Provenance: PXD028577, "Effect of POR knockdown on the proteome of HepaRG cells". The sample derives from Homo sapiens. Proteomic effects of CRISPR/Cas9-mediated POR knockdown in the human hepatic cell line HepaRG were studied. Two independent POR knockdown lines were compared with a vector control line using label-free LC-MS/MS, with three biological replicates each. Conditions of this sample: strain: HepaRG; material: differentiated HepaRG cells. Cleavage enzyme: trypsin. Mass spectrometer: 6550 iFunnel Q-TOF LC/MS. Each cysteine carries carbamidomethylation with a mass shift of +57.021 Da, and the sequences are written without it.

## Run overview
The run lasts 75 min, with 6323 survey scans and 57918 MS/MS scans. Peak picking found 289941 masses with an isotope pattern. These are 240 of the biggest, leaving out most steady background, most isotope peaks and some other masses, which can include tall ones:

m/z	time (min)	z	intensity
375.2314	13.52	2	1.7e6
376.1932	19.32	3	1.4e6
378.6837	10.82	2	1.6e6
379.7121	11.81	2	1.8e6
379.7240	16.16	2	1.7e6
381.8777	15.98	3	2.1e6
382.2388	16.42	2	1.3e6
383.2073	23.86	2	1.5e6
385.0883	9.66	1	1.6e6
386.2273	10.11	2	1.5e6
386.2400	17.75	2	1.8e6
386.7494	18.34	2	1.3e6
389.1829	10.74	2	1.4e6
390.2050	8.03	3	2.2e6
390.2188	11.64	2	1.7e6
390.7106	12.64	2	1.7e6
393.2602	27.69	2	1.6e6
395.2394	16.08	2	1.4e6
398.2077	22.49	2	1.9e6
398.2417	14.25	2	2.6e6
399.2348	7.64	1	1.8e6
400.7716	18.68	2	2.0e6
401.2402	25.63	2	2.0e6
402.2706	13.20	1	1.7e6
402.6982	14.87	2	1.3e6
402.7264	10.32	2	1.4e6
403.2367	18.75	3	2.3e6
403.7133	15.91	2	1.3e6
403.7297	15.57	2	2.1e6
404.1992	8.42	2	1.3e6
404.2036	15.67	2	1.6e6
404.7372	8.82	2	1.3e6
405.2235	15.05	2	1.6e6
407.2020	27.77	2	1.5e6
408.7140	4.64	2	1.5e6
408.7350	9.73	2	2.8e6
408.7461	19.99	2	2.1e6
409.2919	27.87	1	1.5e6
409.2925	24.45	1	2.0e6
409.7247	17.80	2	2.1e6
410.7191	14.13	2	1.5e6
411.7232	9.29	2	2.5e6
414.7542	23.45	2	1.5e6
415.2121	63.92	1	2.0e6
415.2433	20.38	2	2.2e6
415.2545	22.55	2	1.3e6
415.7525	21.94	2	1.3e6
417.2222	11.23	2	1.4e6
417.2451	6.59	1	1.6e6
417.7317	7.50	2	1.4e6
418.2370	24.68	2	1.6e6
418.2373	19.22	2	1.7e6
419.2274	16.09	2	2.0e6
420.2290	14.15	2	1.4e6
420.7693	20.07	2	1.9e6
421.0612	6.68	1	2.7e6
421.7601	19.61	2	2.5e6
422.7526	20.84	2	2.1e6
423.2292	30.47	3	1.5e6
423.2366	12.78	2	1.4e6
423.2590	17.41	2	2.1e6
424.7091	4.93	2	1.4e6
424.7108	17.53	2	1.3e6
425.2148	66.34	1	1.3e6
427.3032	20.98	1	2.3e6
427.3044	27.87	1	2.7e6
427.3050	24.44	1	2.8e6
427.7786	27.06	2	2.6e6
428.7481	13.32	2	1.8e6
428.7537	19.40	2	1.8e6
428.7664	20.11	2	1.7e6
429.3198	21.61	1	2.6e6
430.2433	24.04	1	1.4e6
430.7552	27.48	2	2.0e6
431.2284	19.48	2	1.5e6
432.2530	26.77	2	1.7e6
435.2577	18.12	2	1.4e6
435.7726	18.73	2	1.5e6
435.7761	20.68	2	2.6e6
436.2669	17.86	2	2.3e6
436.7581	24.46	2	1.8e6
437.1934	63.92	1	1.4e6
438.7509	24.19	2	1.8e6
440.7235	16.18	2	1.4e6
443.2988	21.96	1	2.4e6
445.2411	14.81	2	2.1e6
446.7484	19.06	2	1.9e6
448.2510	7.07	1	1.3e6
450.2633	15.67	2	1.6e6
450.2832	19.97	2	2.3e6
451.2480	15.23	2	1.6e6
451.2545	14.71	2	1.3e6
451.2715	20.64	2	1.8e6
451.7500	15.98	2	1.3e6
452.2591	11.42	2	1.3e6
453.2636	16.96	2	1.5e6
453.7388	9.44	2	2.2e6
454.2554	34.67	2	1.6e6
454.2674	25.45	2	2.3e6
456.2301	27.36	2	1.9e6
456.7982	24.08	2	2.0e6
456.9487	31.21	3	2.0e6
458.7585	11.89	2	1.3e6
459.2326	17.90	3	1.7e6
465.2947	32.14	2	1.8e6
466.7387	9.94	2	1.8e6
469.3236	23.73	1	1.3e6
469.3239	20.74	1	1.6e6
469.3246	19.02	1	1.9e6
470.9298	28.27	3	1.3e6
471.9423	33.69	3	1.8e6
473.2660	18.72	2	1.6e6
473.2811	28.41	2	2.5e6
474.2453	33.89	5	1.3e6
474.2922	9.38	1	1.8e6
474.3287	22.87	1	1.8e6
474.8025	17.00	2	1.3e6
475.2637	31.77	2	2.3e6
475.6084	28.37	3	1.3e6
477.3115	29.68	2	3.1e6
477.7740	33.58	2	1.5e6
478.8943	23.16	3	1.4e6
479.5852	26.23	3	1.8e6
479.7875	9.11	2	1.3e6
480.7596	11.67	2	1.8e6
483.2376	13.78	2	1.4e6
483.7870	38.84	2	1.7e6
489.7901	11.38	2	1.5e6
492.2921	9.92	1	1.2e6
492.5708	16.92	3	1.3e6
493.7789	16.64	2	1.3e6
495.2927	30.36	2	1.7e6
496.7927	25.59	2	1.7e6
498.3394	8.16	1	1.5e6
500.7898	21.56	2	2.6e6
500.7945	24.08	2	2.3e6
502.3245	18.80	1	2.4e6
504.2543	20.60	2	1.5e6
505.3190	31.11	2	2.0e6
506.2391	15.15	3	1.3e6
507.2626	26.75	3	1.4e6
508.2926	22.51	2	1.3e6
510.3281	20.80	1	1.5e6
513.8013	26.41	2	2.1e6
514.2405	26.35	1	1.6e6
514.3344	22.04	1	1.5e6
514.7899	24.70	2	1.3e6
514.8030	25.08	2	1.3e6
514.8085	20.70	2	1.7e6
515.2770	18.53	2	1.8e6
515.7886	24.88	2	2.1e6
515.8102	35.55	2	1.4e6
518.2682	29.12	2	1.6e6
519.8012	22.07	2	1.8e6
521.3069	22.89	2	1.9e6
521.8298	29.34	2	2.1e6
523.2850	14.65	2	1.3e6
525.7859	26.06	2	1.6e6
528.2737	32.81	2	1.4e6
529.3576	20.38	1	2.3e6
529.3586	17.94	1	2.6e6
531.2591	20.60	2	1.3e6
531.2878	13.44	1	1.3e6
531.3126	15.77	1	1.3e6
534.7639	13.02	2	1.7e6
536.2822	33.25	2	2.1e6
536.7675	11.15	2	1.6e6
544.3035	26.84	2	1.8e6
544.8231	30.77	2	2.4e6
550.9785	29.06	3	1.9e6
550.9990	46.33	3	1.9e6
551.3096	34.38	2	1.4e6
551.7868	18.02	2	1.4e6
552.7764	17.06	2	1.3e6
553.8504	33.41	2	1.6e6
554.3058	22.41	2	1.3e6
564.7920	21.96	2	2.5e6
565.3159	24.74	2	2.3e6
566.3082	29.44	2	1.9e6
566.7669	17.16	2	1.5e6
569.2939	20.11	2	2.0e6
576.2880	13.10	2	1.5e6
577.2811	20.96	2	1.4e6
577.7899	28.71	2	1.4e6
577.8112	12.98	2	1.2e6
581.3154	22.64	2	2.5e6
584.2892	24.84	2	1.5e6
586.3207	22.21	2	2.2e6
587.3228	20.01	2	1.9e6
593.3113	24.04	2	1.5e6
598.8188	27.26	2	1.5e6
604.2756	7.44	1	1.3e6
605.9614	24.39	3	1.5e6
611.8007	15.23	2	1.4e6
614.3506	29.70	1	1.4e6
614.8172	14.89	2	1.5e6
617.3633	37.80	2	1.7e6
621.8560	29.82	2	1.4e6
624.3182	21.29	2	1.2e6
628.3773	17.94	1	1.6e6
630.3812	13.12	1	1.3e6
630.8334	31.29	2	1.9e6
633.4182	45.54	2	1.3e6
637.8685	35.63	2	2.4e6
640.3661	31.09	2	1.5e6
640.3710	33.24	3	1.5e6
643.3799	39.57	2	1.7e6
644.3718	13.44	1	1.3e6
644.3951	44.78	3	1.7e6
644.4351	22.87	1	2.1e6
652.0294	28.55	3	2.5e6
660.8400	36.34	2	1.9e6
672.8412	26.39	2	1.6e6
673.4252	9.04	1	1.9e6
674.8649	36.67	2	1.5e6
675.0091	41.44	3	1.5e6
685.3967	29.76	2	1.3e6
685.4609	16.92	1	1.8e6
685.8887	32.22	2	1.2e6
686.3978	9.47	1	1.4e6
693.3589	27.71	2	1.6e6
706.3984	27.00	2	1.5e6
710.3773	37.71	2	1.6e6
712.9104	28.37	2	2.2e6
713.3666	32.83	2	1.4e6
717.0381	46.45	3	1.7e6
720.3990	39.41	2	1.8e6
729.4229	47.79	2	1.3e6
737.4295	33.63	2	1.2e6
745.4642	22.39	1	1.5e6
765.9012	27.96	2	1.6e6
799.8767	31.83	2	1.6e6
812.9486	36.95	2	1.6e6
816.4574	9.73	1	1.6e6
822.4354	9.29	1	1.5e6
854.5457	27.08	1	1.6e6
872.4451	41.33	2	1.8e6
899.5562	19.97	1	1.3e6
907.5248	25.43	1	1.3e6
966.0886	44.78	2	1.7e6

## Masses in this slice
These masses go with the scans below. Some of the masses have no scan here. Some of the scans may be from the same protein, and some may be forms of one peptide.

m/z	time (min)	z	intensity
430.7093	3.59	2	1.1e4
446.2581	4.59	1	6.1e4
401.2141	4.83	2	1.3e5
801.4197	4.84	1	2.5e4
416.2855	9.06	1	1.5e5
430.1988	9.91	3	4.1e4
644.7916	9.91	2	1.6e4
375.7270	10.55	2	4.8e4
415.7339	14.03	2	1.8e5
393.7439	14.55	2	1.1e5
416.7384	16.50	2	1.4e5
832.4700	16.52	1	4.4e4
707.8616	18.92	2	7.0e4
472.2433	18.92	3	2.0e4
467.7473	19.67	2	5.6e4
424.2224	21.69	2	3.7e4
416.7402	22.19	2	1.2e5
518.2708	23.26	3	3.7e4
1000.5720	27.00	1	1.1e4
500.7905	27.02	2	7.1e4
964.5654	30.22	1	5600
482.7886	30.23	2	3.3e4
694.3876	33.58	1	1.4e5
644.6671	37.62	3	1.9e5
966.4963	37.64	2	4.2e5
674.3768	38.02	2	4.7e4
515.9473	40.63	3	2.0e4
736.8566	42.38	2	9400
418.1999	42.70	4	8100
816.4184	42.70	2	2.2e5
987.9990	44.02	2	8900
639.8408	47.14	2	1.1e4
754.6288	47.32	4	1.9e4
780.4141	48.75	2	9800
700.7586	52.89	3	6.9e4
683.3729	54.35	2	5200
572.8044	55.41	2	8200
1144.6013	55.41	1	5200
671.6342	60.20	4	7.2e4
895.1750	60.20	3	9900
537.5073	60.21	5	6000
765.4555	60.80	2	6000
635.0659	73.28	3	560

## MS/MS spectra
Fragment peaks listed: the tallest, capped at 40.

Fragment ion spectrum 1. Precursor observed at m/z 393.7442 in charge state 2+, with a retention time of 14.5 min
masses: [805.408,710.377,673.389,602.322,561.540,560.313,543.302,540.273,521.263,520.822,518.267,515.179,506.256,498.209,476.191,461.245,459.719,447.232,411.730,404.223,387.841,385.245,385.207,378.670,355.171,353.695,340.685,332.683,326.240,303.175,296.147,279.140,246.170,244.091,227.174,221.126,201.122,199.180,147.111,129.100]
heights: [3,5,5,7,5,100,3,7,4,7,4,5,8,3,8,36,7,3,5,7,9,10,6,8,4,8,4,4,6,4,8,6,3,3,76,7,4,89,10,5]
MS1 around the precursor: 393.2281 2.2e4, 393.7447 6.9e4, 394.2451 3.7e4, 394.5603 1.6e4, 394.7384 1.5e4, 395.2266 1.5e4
Likeliest peptide: LIVGTAGR
Posterior probability: 0.99
Competing matches: n/a
Assigned peaks: y6 = 560.313, a2 = 199.180, b2 = 227.174, y5 = 461.245, y4 = 404.223, b3 = 326.240, y7 = 673.389, y3 = 303.175

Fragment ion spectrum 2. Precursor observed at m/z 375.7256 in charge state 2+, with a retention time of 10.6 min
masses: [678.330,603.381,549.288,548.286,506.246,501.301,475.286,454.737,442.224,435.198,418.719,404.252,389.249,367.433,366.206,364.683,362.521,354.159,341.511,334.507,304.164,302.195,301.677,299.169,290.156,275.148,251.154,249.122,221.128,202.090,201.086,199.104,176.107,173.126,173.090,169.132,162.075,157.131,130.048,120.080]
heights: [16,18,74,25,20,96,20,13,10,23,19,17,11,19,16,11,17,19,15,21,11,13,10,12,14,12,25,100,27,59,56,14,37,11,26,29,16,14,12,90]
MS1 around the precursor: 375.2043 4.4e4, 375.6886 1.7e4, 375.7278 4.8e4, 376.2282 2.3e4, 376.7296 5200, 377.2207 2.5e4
Likeliest peptide: FKAVSAK
Posterior probability: 0.90
Competing matches: n/a
Assigned peaks: F immonium = 120.080, y5 = 475.286, y6 = 603.381, y4 = 404.252, y6++ = 302.195

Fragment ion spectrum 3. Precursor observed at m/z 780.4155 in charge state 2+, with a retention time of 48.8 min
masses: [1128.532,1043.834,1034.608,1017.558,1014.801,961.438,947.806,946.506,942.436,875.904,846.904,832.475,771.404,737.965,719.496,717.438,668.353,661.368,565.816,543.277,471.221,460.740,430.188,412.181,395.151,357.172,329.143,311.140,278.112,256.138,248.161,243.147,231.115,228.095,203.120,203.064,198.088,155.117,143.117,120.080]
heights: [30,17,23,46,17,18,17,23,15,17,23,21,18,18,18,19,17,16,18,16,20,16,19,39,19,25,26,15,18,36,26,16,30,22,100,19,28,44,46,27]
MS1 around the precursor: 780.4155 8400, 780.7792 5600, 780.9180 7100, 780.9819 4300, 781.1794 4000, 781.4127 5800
Likeliest peptide: [Carbamyl]-GVETIANDVVSLATK
Posterior probability: 0.85
Competing matches: n/a
Assigned peaks: y10 = 1017.558, b4-H2O = 412.181, b11 = 1128.532, b3 = 329.143, y2 = 248.161, y9 = 946.506, y8 = 832.475, b4 = 430.188, y7 = 717.438, parent-H2O++ = 771.404, y11++ = 565.816, b5 = 543.277, b3-H2O = 311.140, b9 = 942.436

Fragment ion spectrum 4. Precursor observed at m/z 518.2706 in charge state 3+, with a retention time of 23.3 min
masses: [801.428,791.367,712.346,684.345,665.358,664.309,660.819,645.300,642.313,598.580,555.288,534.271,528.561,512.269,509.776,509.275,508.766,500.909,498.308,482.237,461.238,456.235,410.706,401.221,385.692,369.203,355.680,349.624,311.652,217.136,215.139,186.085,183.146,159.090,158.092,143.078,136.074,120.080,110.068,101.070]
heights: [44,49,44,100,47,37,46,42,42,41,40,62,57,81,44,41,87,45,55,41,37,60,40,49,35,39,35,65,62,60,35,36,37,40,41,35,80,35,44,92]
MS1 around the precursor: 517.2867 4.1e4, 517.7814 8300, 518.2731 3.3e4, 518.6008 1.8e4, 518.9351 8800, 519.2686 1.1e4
Likeliest peptide: NAIHTFVQSGSHLAA
Posterior probability: 0.50
Competing matches: n/a
Assigned peaks: b6 = 684.345, Q immonium = 101.070, y10++ = 508.766, parent-H2O+++ = 512.269, b8++ = 456.235, H immonium = 110.068, y7 = 642.313, a2 = 158.092, y6 = 555.288, b2 = 186.085, y8++ = 385.692, F immonium = 120.080

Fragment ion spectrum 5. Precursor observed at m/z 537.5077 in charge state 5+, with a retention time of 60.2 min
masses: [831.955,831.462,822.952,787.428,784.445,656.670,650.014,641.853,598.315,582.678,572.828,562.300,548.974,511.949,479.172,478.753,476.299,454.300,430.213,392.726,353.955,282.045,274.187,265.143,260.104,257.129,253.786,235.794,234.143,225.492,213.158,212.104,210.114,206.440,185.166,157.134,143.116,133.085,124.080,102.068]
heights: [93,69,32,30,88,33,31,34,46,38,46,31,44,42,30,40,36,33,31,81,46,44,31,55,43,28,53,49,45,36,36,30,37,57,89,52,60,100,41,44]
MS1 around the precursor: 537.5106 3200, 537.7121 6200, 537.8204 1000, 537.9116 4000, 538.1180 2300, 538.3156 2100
Likeliest peptide: LVLAGGPLGLMQAVLDHTIPYLHVR
Posterior probability: 0.90
Competing matches: n/a
Assigned peaks: a2 = 185.166, y6 = 784.445, y6++ = 392.726, y14++ = 831.462, y15+++ = 598.315, y13+++ = 511.949, b2 = 213.158, b5 = 454.300, y14-NH3++ = 822.952, y2 = 274.187, int GLMQ = 430.213, int GGP = 212.104

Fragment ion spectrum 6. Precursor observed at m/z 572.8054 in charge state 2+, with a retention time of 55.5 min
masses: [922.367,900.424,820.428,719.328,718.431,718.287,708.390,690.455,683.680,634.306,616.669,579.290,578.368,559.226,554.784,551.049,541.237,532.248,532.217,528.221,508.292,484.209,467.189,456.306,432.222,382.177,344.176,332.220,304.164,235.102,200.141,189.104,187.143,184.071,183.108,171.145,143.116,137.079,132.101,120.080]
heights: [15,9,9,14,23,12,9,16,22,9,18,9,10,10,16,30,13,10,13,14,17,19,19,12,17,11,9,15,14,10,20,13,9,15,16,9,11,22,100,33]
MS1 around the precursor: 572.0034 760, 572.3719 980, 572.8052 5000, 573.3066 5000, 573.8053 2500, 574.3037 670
Likeliest peptide: VGFQSFFSLI
Posterior probability: 0.98
Competing matches: n/a
Assigned peaks: y1 = 132.101, F immonium = 120.080, b4 = 432.222, y3 = 332.220, b3 = 304.164, int SFF = 382.177, b8 = 900.424

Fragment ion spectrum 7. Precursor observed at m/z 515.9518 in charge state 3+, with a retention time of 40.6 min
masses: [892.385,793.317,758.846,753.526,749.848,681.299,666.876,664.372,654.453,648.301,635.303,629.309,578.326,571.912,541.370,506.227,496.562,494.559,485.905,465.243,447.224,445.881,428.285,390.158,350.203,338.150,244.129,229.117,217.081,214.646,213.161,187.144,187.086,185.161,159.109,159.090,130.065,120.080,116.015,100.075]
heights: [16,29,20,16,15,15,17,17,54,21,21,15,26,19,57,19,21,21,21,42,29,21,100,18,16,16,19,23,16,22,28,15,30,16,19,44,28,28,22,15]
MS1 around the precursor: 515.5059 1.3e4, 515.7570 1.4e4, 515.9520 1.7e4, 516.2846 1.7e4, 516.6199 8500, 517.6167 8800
Likeliest peptide: FGLEGCEVLIPALK
Posterior probability: 0.90
Competing matches: n/a
Assigned peaks: y4 = 428.285, y5 = 541.370, y6 = 654.453, b2-H2O = 187.086, b4 = 447.224, b7 = 793.317, F immonium = 120.080, y4++ = 214.646, y7 = 753.526, b8 = 892.385

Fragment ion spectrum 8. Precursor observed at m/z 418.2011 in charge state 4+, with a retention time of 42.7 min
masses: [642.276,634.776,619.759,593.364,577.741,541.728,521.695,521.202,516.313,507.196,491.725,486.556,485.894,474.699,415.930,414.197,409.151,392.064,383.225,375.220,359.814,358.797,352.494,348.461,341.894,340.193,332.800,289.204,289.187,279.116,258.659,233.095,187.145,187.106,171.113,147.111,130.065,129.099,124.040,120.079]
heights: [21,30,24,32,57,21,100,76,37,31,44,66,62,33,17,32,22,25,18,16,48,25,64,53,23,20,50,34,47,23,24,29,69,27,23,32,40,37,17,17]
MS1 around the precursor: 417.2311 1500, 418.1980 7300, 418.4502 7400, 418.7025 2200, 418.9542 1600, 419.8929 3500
Likeliest peptide: TIAECLADELINAAK, carrying a calcium ion in place of two protons (+37.947 Da) at an undetermined site
Posterior probability: 0.25
Competing matches: n/a
Assigned peaks: a2 = 187.145, y3 = 289.187, y9++ = 491.725, y5 = 516.313, y1 = 147.111, y5++ = 258.659

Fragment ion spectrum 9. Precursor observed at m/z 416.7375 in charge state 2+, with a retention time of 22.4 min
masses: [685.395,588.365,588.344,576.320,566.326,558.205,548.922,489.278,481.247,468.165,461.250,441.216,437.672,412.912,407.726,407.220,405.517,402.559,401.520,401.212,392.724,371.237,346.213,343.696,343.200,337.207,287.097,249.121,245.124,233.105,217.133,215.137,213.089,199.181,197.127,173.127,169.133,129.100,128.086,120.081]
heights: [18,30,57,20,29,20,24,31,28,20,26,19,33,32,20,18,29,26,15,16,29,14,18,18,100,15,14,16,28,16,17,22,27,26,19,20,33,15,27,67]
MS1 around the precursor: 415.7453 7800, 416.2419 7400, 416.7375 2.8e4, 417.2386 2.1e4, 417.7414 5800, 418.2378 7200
Likeliest peptide: FPVGLGSR
Posterior probability: 0.99
Competing matches: n/a
Assigned peaks: y7++ = 343.200, F immonium = 120.081, y6 = 588.344, y5 = 489.278, b2 = 245.124, parent-H2O++ = 407.726, y7 = 685.395, a2 = 217.133, b4 = 401.212

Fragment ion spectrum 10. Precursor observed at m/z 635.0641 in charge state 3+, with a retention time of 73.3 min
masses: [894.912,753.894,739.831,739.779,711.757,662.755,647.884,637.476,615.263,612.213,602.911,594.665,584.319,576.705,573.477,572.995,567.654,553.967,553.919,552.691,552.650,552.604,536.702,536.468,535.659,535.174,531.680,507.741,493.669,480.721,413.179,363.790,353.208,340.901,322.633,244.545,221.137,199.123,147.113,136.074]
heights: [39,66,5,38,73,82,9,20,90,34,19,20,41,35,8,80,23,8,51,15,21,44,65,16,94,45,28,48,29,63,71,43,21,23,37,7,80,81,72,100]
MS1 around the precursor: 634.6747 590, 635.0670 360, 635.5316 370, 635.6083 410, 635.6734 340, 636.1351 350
Likeliest peptide: no peptide assigned

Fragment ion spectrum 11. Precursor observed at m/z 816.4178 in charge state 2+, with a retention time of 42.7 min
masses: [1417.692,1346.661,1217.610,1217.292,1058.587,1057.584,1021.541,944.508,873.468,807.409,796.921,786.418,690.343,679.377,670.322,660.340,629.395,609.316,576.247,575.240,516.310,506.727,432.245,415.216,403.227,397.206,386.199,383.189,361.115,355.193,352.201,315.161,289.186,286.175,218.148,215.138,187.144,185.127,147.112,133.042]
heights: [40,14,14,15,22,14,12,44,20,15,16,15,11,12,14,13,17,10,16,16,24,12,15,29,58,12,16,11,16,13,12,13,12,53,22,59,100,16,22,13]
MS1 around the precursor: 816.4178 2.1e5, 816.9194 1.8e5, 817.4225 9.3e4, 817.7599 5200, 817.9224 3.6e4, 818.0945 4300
Likeliest peptide: TIAECLADELINAAK
Posterior probability: 0.99
Competing matches: n/a
Assigned peaks: a2 = 187.144, b2 = 215.138, y4 = 403.227, b3 = 286.175, y9 = 944.508, y13 = 1417.692, b4 = 415.216, y5 = 516.310, y2 = 218.148, y1 = 147.112, y8 = 873.468, y6 = 629.395, y4-NH3 = 386.199, int AEC = 361.115, int IA = 185.127, b5 = 575.240, parent-H2O++ = 807.409, y10 = 1057.584, y11 = 1217.610, y12 = 1346.661, b6-H2O = 670.322, C(cam) immonium = 133.042, y3 = 289.186, b4-H2O = 397.206, y11++ = 609.316

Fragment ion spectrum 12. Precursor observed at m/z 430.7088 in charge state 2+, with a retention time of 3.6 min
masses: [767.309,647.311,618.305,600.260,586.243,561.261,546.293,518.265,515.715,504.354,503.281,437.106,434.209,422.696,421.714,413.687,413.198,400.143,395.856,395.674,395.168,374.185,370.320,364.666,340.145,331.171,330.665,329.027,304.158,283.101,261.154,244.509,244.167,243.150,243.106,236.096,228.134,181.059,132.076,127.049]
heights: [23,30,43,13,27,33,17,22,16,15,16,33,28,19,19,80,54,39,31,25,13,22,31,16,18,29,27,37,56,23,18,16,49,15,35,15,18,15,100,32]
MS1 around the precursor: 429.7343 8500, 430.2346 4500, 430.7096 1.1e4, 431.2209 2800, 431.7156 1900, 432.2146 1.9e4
Likeliest peptide: NQDEINK
Posterior probability: 0.90
Competing matches: n/a
Assigned peaks: y5 = 618.305, b2 = 243.106, y2 = 261.154, y4 = 503.281, b5 = 600.260

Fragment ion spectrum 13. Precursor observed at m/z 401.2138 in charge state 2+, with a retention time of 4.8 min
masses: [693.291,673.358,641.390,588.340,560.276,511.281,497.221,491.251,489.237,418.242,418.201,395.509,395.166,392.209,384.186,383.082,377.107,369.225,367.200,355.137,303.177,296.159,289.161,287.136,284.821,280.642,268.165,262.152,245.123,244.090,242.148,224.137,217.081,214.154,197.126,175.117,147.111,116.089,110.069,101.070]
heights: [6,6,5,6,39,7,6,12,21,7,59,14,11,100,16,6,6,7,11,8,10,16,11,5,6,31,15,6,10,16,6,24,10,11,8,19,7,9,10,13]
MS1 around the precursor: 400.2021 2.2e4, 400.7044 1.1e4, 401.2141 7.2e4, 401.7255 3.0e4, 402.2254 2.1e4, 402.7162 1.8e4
Likeliest peptide: QLAAENR
Posterior probability: 0.99
Competing matches: n/a
Assigned peaks: parent-H2O++ = 392.209, y3 = 418.201, y5 = 560.276, y5++ = 280.642, b2-H2O = 224.137, y4 = 489.237, y1 = 175.117, b3-NH3 = 296.159, int EN = 244.090, a1 = 101.070, a2 = 214.154, b4-NH3 = 367.200, y2 = 289.161, y4++ = 245.123, y6 = 673.358, b2 = 242.148

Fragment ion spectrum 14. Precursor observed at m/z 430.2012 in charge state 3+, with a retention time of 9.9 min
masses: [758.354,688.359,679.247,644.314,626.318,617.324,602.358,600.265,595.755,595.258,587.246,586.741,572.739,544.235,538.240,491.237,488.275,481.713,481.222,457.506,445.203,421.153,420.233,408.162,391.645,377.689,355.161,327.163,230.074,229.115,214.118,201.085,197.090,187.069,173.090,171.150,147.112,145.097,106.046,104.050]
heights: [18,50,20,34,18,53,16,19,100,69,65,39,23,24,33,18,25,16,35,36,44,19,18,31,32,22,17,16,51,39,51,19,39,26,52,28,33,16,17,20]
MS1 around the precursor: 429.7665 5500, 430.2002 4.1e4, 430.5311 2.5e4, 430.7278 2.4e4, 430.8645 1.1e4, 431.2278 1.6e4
Likeliest peptide: VNDAMNMGHTAK
Posterior probability: 0.90
Competing matches: n/a
Assigned peaks: y11++ iso1 = 595.755, y11++ = 595.258, b2 = 214.118, y8++ = 445.203, y11-NH3++ = 586.741, b2-NH3 = 197.090, y6 = 644.314, y10++ = 538.240, y1 = 147.112, M immonium = 104.050, y6-H2O = 626.318, y7 = 758.354

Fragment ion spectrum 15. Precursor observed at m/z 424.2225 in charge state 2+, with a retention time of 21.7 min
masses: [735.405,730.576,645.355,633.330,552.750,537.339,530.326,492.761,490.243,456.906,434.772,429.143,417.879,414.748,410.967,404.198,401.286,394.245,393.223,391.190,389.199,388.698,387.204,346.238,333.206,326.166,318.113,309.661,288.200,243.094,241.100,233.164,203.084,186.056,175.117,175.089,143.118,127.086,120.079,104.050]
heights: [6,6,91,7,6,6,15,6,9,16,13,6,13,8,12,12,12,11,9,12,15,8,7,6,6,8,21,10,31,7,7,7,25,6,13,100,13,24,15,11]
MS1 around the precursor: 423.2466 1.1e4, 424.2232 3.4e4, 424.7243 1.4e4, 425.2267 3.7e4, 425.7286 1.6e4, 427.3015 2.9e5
Likeliest peptide: AMDELLR
Posterior probability: 0.99
Competing matches: n/a
Assigned peaks: a2 = 175.089, y5 = 645.355, y2 = 288.200, b2 = 203.084, b3 = 318.113, y4 = 530.326, y1 = 175.117, y3 = 401.286, M immonium = 104.050, y6++ = 388.698, b4-H2O = 429.143

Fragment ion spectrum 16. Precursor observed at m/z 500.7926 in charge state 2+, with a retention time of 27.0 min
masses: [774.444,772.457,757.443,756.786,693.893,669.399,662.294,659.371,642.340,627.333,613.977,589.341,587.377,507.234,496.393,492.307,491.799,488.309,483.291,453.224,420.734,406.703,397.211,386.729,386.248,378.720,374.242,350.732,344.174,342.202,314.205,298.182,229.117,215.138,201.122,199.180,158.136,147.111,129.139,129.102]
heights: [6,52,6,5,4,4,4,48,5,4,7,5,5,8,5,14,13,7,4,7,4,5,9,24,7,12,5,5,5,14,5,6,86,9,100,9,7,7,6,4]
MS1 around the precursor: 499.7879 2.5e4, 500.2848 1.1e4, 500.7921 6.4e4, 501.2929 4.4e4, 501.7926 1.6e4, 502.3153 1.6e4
Likeliest peptide: DILADVVQK
Posterior probability: 0.90
Competing matches: n/a
Assigned peaks: a2 = 201.122, b2 = 229.117, y7 = 772.457, y6 = 659.371, y7++ = 386.729, b3 = 342.202, y1 = 147.111, y6-NH3 = 642.340, a3 = 314.205, y3 = 374.242, y1-H2O = 129.102, b6 = 627.333

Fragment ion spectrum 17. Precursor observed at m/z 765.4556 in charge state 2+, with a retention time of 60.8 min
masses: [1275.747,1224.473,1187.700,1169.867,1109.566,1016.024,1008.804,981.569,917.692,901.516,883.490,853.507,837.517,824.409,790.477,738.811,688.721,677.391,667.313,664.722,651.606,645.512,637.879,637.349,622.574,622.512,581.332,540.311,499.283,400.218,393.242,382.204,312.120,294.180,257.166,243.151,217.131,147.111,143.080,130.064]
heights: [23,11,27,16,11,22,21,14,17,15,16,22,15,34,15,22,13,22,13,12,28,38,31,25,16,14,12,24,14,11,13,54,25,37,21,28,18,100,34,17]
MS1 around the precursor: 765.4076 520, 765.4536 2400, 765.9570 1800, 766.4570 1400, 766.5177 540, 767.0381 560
Likeliest peptide: [Carbamyl]-VISGVLQLGNIVFK
Posterior probability: 0.90
Competing matches: n/a
Assigned peaks: y1 = 147.111, b4-H2O = 382.204, y2 = 294.180, b1 = 143.080, y12++ = 637.879, y11 = 1187.700, b8 = 853.507, y6 = 677.391, y8-NH3 = 901.516, y7 = 790.477, b5 = 499.283, y3 = 393.242, b4 = 400.218

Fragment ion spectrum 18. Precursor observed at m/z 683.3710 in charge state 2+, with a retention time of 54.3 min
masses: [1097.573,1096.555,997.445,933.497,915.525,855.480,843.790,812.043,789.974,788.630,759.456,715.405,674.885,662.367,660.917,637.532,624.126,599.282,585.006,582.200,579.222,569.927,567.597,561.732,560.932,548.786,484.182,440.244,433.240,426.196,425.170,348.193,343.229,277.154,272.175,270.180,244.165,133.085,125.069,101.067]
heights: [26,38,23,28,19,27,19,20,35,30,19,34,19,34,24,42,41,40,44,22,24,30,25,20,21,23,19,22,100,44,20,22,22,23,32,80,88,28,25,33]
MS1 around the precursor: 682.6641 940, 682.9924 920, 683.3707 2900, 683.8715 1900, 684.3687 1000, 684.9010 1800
Likeliest peptide: [Carbamyl]-LLYAFAEATVPK
Posterior probability: 0.25
Competing matches: n/a
Assigned peaks: b3 = 433.240, y2 = 244.165, b2 = 270.180, y10 = 1096.555, y7 = 715.405, y9 = 933.497, y10++ = 548.786, y3 = 343.229

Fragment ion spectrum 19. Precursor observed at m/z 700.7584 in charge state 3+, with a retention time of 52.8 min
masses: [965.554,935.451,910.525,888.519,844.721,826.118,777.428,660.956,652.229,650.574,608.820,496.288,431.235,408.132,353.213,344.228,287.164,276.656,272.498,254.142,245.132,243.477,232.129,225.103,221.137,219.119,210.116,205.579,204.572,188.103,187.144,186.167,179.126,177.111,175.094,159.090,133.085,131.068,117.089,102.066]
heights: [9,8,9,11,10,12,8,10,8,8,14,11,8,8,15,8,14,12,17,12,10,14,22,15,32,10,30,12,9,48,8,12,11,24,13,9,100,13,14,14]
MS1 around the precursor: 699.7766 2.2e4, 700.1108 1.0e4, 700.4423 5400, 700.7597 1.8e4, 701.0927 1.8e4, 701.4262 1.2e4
Likeliest peptide: not identified

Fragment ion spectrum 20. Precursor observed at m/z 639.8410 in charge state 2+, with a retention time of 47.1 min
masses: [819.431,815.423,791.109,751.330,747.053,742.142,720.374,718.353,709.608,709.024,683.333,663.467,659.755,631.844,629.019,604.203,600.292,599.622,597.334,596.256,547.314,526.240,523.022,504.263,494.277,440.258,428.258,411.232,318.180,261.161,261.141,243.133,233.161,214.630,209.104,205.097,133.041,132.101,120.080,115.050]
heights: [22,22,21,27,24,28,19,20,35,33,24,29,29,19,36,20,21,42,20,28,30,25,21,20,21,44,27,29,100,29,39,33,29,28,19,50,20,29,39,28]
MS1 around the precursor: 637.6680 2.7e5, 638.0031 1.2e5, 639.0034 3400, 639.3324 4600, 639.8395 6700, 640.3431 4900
Likeliest peptide: GFLFGPSLAQEL
Posterior probability: 0.75
Competing matches: n/a
Assigned peaks: b3 = 318.180, b2 = 205.097, y2 = 261.141, F immonium = 120.080, y2-H2O = 243.133, y1 = 132.101, b8 = 819.431, b5-H2O = 504.263

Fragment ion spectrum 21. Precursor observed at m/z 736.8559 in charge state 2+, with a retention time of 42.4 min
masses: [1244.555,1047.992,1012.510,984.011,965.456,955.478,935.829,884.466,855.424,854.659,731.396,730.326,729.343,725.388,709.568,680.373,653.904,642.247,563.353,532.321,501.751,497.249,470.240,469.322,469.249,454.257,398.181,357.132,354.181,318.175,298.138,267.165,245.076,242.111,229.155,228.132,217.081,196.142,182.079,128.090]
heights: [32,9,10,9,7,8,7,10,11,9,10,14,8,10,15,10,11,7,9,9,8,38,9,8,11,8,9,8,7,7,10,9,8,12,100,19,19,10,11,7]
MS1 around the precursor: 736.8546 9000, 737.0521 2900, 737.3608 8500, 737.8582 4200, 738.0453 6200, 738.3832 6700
Likeliest peptide: DEPGSYVPWNVPI
Posterior probability: 0.90
Competing matches: n/a
Assigned peaks: y2 = 229.155, int VPWN = 497.249, b11 = 1244.555, a2 = 217.081, y6 = 725.388, int PWN = 398.181, b2 = 245.076

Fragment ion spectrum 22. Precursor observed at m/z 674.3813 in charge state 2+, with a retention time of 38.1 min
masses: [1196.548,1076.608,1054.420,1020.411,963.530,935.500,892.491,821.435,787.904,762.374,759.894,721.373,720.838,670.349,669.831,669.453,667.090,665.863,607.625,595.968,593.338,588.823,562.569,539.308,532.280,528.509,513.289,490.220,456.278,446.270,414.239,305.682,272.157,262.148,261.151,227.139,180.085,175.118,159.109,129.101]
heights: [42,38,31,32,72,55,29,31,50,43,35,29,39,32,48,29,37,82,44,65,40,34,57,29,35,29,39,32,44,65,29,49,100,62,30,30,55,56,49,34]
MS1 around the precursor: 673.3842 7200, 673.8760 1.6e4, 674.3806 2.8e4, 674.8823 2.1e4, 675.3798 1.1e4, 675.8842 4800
Likeliest peptide: TGIIAAVTAFAANK
Posterior probability: 0.90
Competing matches: n/a
Assigned peaks: b3 = 272.157, parent-NH3++ = 665.863, y10 = 963.530, b5 = 456.278, y11 = 1076.608, y1-H2O = 129.101, y8 = 821.435, y2 = 261.151, y9 = 892.491

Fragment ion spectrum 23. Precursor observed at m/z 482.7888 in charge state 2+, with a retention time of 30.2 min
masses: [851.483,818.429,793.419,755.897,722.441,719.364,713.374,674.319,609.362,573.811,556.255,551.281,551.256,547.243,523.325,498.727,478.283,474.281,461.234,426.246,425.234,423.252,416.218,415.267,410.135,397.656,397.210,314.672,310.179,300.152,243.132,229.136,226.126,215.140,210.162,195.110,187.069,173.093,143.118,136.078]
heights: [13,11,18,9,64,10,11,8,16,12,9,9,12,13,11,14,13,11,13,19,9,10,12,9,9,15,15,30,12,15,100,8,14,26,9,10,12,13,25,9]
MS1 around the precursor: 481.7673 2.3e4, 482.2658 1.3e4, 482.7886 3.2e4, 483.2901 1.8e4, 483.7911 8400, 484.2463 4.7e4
Likeliest peptide: LELSVLYK
Posterior probability: 0.99
Competing matches: n/a
Assigned peaks: b2 = 243.132, y6 = 722.441, a2 = 215.140, y7++ = 426.246, y5 = 609.362, y7 = 851.483, y2 = 310.179, parent-NH3++ = 474.281, y3 = 423.252, Y immonium = 136.078, b4-H2O = 425.234

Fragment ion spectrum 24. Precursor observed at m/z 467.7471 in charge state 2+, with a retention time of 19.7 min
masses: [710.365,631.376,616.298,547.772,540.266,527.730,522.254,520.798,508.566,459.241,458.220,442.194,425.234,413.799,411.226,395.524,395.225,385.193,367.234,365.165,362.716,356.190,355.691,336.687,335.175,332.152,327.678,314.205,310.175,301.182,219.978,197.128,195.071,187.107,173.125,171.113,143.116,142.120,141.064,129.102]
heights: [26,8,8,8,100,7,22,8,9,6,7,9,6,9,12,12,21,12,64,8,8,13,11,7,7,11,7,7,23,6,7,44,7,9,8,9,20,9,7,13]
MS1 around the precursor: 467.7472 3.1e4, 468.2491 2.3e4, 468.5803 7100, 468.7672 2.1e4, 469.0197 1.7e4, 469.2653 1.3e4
Likeliest peptide: LGEVEPYK
Posterior probability: 0.90
Competing matches: n/a
Assigned peaks: y2 = 310.175, a2 = 143.116, y1-H2O = 129.102, b2 = 171.113, parent-NH3++ = 459.241

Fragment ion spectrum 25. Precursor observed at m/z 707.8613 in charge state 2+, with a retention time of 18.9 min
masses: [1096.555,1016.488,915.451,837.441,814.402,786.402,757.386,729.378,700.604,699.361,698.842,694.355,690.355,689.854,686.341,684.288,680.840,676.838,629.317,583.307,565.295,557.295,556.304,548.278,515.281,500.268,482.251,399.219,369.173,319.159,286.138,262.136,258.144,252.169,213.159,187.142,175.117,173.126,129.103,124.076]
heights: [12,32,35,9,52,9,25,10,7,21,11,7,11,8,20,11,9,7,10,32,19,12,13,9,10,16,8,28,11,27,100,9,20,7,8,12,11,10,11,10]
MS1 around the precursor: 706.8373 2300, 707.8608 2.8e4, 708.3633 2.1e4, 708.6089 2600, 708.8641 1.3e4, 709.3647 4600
Likeliest peptide: ADVLTTGAGNPVGDK
Posterior probability: 0.99
Competing matches: n/a
Assigned peaks: b3 = 286.138, y9 = 814.402, y10 = 915.451, b6-H2O = 583.307, y11 = 1016.488, b4 = 399.219, y3 = 319.159, y8 = 757.386, parent-NH3++ = 699.361, y7 = 686.341, a3 = 258.144, y12++ = 565.295, b5 = 500.268, b12 = 1096.555, parent-H2O++ = 698.842, int PVGD = 369.173, y1-H2O = 129.103, y5 = 515.281, y6 = 629.317, b8 = 729.378, b9 = 786.402, y2 = 262.136, b5-H2O = 482.251, int VL = 213.159

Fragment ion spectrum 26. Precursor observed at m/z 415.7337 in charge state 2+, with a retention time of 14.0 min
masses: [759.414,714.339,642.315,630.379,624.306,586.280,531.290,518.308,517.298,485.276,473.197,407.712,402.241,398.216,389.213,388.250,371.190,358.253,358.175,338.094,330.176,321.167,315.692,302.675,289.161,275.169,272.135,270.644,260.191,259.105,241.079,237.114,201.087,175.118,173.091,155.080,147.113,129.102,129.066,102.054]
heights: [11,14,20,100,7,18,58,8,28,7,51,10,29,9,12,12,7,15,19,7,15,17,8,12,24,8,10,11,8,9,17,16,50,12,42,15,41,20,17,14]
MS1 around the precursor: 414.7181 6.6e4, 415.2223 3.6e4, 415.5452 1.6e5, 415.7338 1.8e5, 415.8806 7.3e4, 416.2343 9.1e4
Likeliest peptide: AELEIQK
Posterior probability: 0.95
Competing matches: n/a
Assigned peaks: y5 = 630.379, b2 = 201.087, a2 = 173.091, y1 = 147.113, y4 = 517.298, y1-H2O = 129.102, E immonium = 102.054, y3 = 388.250, y6 = 759.414, y2 = 275.169, y5++ = 315.692, int EIQ = 371.190

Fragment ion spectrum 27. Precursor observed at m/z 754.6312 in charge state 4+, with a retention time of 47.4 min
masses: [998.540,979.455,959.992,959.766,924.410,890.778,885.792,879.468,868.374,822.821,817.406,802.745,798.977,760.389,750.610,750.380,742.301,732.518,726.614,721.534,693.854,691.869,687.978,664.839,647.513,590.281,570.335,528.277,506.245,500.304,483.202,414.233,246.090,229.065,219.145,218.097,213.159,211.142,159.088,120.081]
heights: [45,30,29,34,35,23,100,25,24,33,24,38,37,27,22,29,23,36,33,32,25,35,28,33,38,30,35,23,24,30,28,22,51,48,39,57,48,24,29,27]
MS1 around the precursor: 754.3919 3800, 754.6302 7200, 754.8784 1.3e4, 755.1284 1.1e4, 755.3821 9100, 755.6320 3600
Likeliest peptide: not identified

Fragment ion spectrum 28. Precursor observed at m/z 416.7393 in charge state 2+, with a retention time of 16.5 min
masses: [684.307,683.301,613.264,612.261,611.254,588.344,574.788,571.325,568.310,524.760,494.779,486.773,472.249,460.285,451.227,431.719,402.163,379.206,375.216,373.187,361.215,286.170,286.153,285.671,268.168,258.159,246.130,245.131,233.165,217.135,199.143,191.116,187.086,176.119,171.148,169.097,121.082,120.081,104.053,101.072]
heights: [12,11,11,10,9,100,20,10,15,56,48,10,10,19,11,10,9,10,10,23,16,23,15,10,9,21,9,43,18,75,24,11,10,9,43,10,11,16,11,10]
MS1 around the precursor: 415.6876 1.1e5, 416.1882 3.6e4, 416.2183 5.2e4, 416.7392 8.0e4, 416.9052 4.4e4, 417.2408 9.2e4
Likeliest peptide: MIQVVSR
Posterior probability: 0.95
Competing matches: n/a
Assigned peaks: y5 = 588.344, a2 = 217.135, b2 = 245.131, b3 = 373.187, y4 = 460.285, y3 = 361.215, M immonium = 104.053, Q immonium = 101.072, y5-H2O++ = 285.671, b5 = 571.325

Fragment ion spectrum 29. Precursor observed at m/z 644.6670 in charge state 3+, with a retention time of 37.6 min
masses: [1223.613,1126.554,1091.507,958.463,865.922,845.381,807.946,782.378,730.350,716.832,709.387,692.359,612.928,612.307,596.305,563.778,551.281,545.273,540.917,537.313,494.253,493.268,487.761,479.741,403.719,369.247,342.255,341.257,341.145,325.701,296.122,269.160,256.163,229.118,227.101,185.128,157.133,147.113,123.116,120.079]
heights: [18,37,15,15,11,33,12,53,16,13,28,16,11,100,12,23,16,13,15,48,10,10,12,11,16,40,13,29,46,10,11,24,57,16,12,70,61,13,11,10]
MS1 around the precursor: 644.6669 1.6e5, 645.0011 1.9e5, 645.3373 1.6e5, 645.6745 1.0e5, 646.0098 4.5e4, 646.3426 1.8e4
Likeliest peptide: LAALPENPPAIDWAYYK
Posterior probability: 0.99
Competing matches: n/a
Assigned peaks: y10++ = 612.307, b2 = 185.128, a2 = 157.133, b3 = 256.163, y13++ = 782.378, int PEN = 341.145, b4 = 369.247, y9 = 1126.554, y6 = 845.381, a4 = 341.257, b7 = 709.387, y9++ = 563.778, y10 = 1223.613, y5 = 730.350, int ID = 229.118, b7-NH3 = 692.359, y7 = 958.463, y1 = 147.113, int PE = 227.101, y15-NH3++ = 865.922, y7++ = 479.741

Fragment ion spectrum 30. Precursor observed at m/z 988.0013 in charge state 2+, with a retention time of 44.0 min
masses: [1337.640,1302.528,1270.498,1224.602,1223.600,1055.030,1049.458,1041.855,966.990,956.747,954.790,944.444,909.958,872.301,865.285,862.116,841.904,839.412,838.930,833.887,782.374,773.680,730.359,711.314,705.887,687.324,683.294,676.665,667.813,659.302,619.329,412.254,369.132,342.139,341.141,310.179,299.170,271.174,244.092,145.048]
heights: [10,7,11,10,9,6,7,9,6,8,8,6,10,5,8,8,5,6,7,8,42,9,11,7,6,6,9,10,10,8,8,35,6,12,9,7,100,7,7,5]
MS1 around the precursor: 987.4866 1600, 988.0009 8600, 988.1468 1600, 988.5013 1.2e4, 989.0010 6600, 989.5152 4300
Likeliest peptide: [Carbamyl]-LAALPENPPAIDWAYYK
Posterior probability: 0.40
Competing matches: n/a
Assigned peaks: b3 = 299.170, y13++ = 782.374, b4 = 412.254, y5 = 730.359, y11 = 1337.640, y16++ = 909.958, y10 iso1 = 1224.602, y10 = 1223.600, int EN = 244.092, y14++ = 838.930, a3 = 271.174, y2 = 310.179

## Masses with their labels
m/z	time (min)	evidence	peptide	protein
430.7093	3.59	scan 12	NQDEINK	TFG
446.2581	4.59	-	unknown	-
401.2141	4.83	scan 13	QLAAENR	MYH9
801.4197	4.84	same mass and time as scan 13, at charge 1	QLAAENR	MYH9
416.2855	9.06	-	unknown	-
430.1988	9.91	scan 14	VNDAMNMGHTAK	COQ9
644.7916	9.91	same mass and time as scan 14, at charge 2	VNDAMNMGHTAK	COQ9
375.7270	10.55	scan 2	FKAVSAK	OTUB1
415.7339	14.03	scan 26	AELEIQK	APRT (or a close relative)
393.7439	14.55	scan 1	LIVGTAGR	BUB3
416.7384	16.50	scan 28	MIQVVSR	AOX1
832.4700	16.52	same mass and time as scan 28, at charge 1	MIQVVSR	AOX1
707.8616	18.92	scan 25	ADVLTTGAGNPVGDK	CAT
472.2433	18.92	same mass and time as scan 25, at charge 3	ADVLTTGAGNPVGDK	CAT
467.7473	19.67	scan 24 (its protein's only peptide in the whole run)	LGEVEPYK	PDE6C (rests on one peptide)
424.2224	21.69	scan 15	AMDELLR	MLYCD (or a close relative)
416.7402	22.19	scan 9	FPVGLGSR	AOX1
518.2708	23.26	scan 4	NAIHTFVQSGSHLAA (only a guess)	CAT, if the peptide is right
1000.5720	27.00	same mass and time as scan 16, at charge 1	DILADVVQK	AOX1
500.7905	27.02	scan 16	DILADVVQK	AOX1
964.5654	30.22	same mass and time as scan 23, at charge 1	LELSVLYK	OTUB1
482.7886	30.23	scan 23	LELSVLYK	OTUB1
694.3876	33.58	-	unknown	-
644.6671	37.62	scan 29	LAALPENPPAIDWAYYK	ATP5PD
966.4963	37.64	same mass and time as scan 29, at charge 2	LAALPENPPAIDWAYYK	ATP5PD
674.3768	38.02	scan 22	TGIIAAVTAFAANK	AOX1
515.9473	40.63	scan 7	FGLEGCEVLIPALK	OGDH
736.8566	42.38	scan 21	DEPGSYVPWNVPI	AOX1
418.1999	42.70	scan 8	TIAECLADELINAAK plus a calcium ion in place of two protons (+37.947 Da), site not determined (only a guess)	RPS5, if the peptide is right
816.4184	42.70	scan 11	TIAECLADELINAAK	RPS5
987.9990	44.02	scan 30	[Carbamyl]-LAALPENPPAIDWAYYK (only a guess)	ATP5PD, if the peptide is right
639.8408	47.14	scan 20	GFLFGPSLAQEL (uncertain)	APRT, if the peptide is right
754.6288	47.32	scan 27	unknown	-
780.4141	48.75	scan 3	[Carbamyl]-GVETIANDVVSLATK	DLAT
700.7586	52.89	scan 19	unknown	-
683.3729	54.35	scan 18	[Carbamyl]-LLYAFAEATVPK (only a guess)	PCCB, if the peptide is right
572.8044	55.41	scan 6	VGFQSFFSLI	S100A10
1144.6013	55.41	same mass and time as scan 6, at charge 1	VGFQSFFSLI	S100A10
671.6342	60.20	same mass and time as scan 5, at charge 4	LVLAGGPLGLMQAVLDHTIPYLHVR	IVD
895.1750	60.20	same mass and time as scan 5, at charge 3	LVLAGGPLGLMQAVLDHTIPYLHVR	IVD
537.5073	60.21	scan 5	LVLAGGPLGLMQAVLDHTIPYLHVR	IVD
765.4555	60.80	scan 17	[Carbamyl]-VISGVLQLGNIVFK	MYH9
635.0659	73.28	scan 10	unknown	-

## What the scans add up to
- Scans 2 and 23: 2 peptides of Ubiquitin thioesterase OTUB1 (OTUB1, Q96FW1). These scans cover residues 52-59 and 114-120 of its 271 residues.
- Scans 9, 16, 21, 22 and 28: 5 peptides of Aldehyde oxidase (AOX1, Q06278). These scans cover residues 317-325, 814-827, 1014-1021, 1055-1061 and 1326-1338 of its 1338 residues.
- Scans 13 and 17: 2 peptides of Myosin-9 (MYH9, P35579). These scans cover residues 342-355 and 861-867 of its 1960 residues.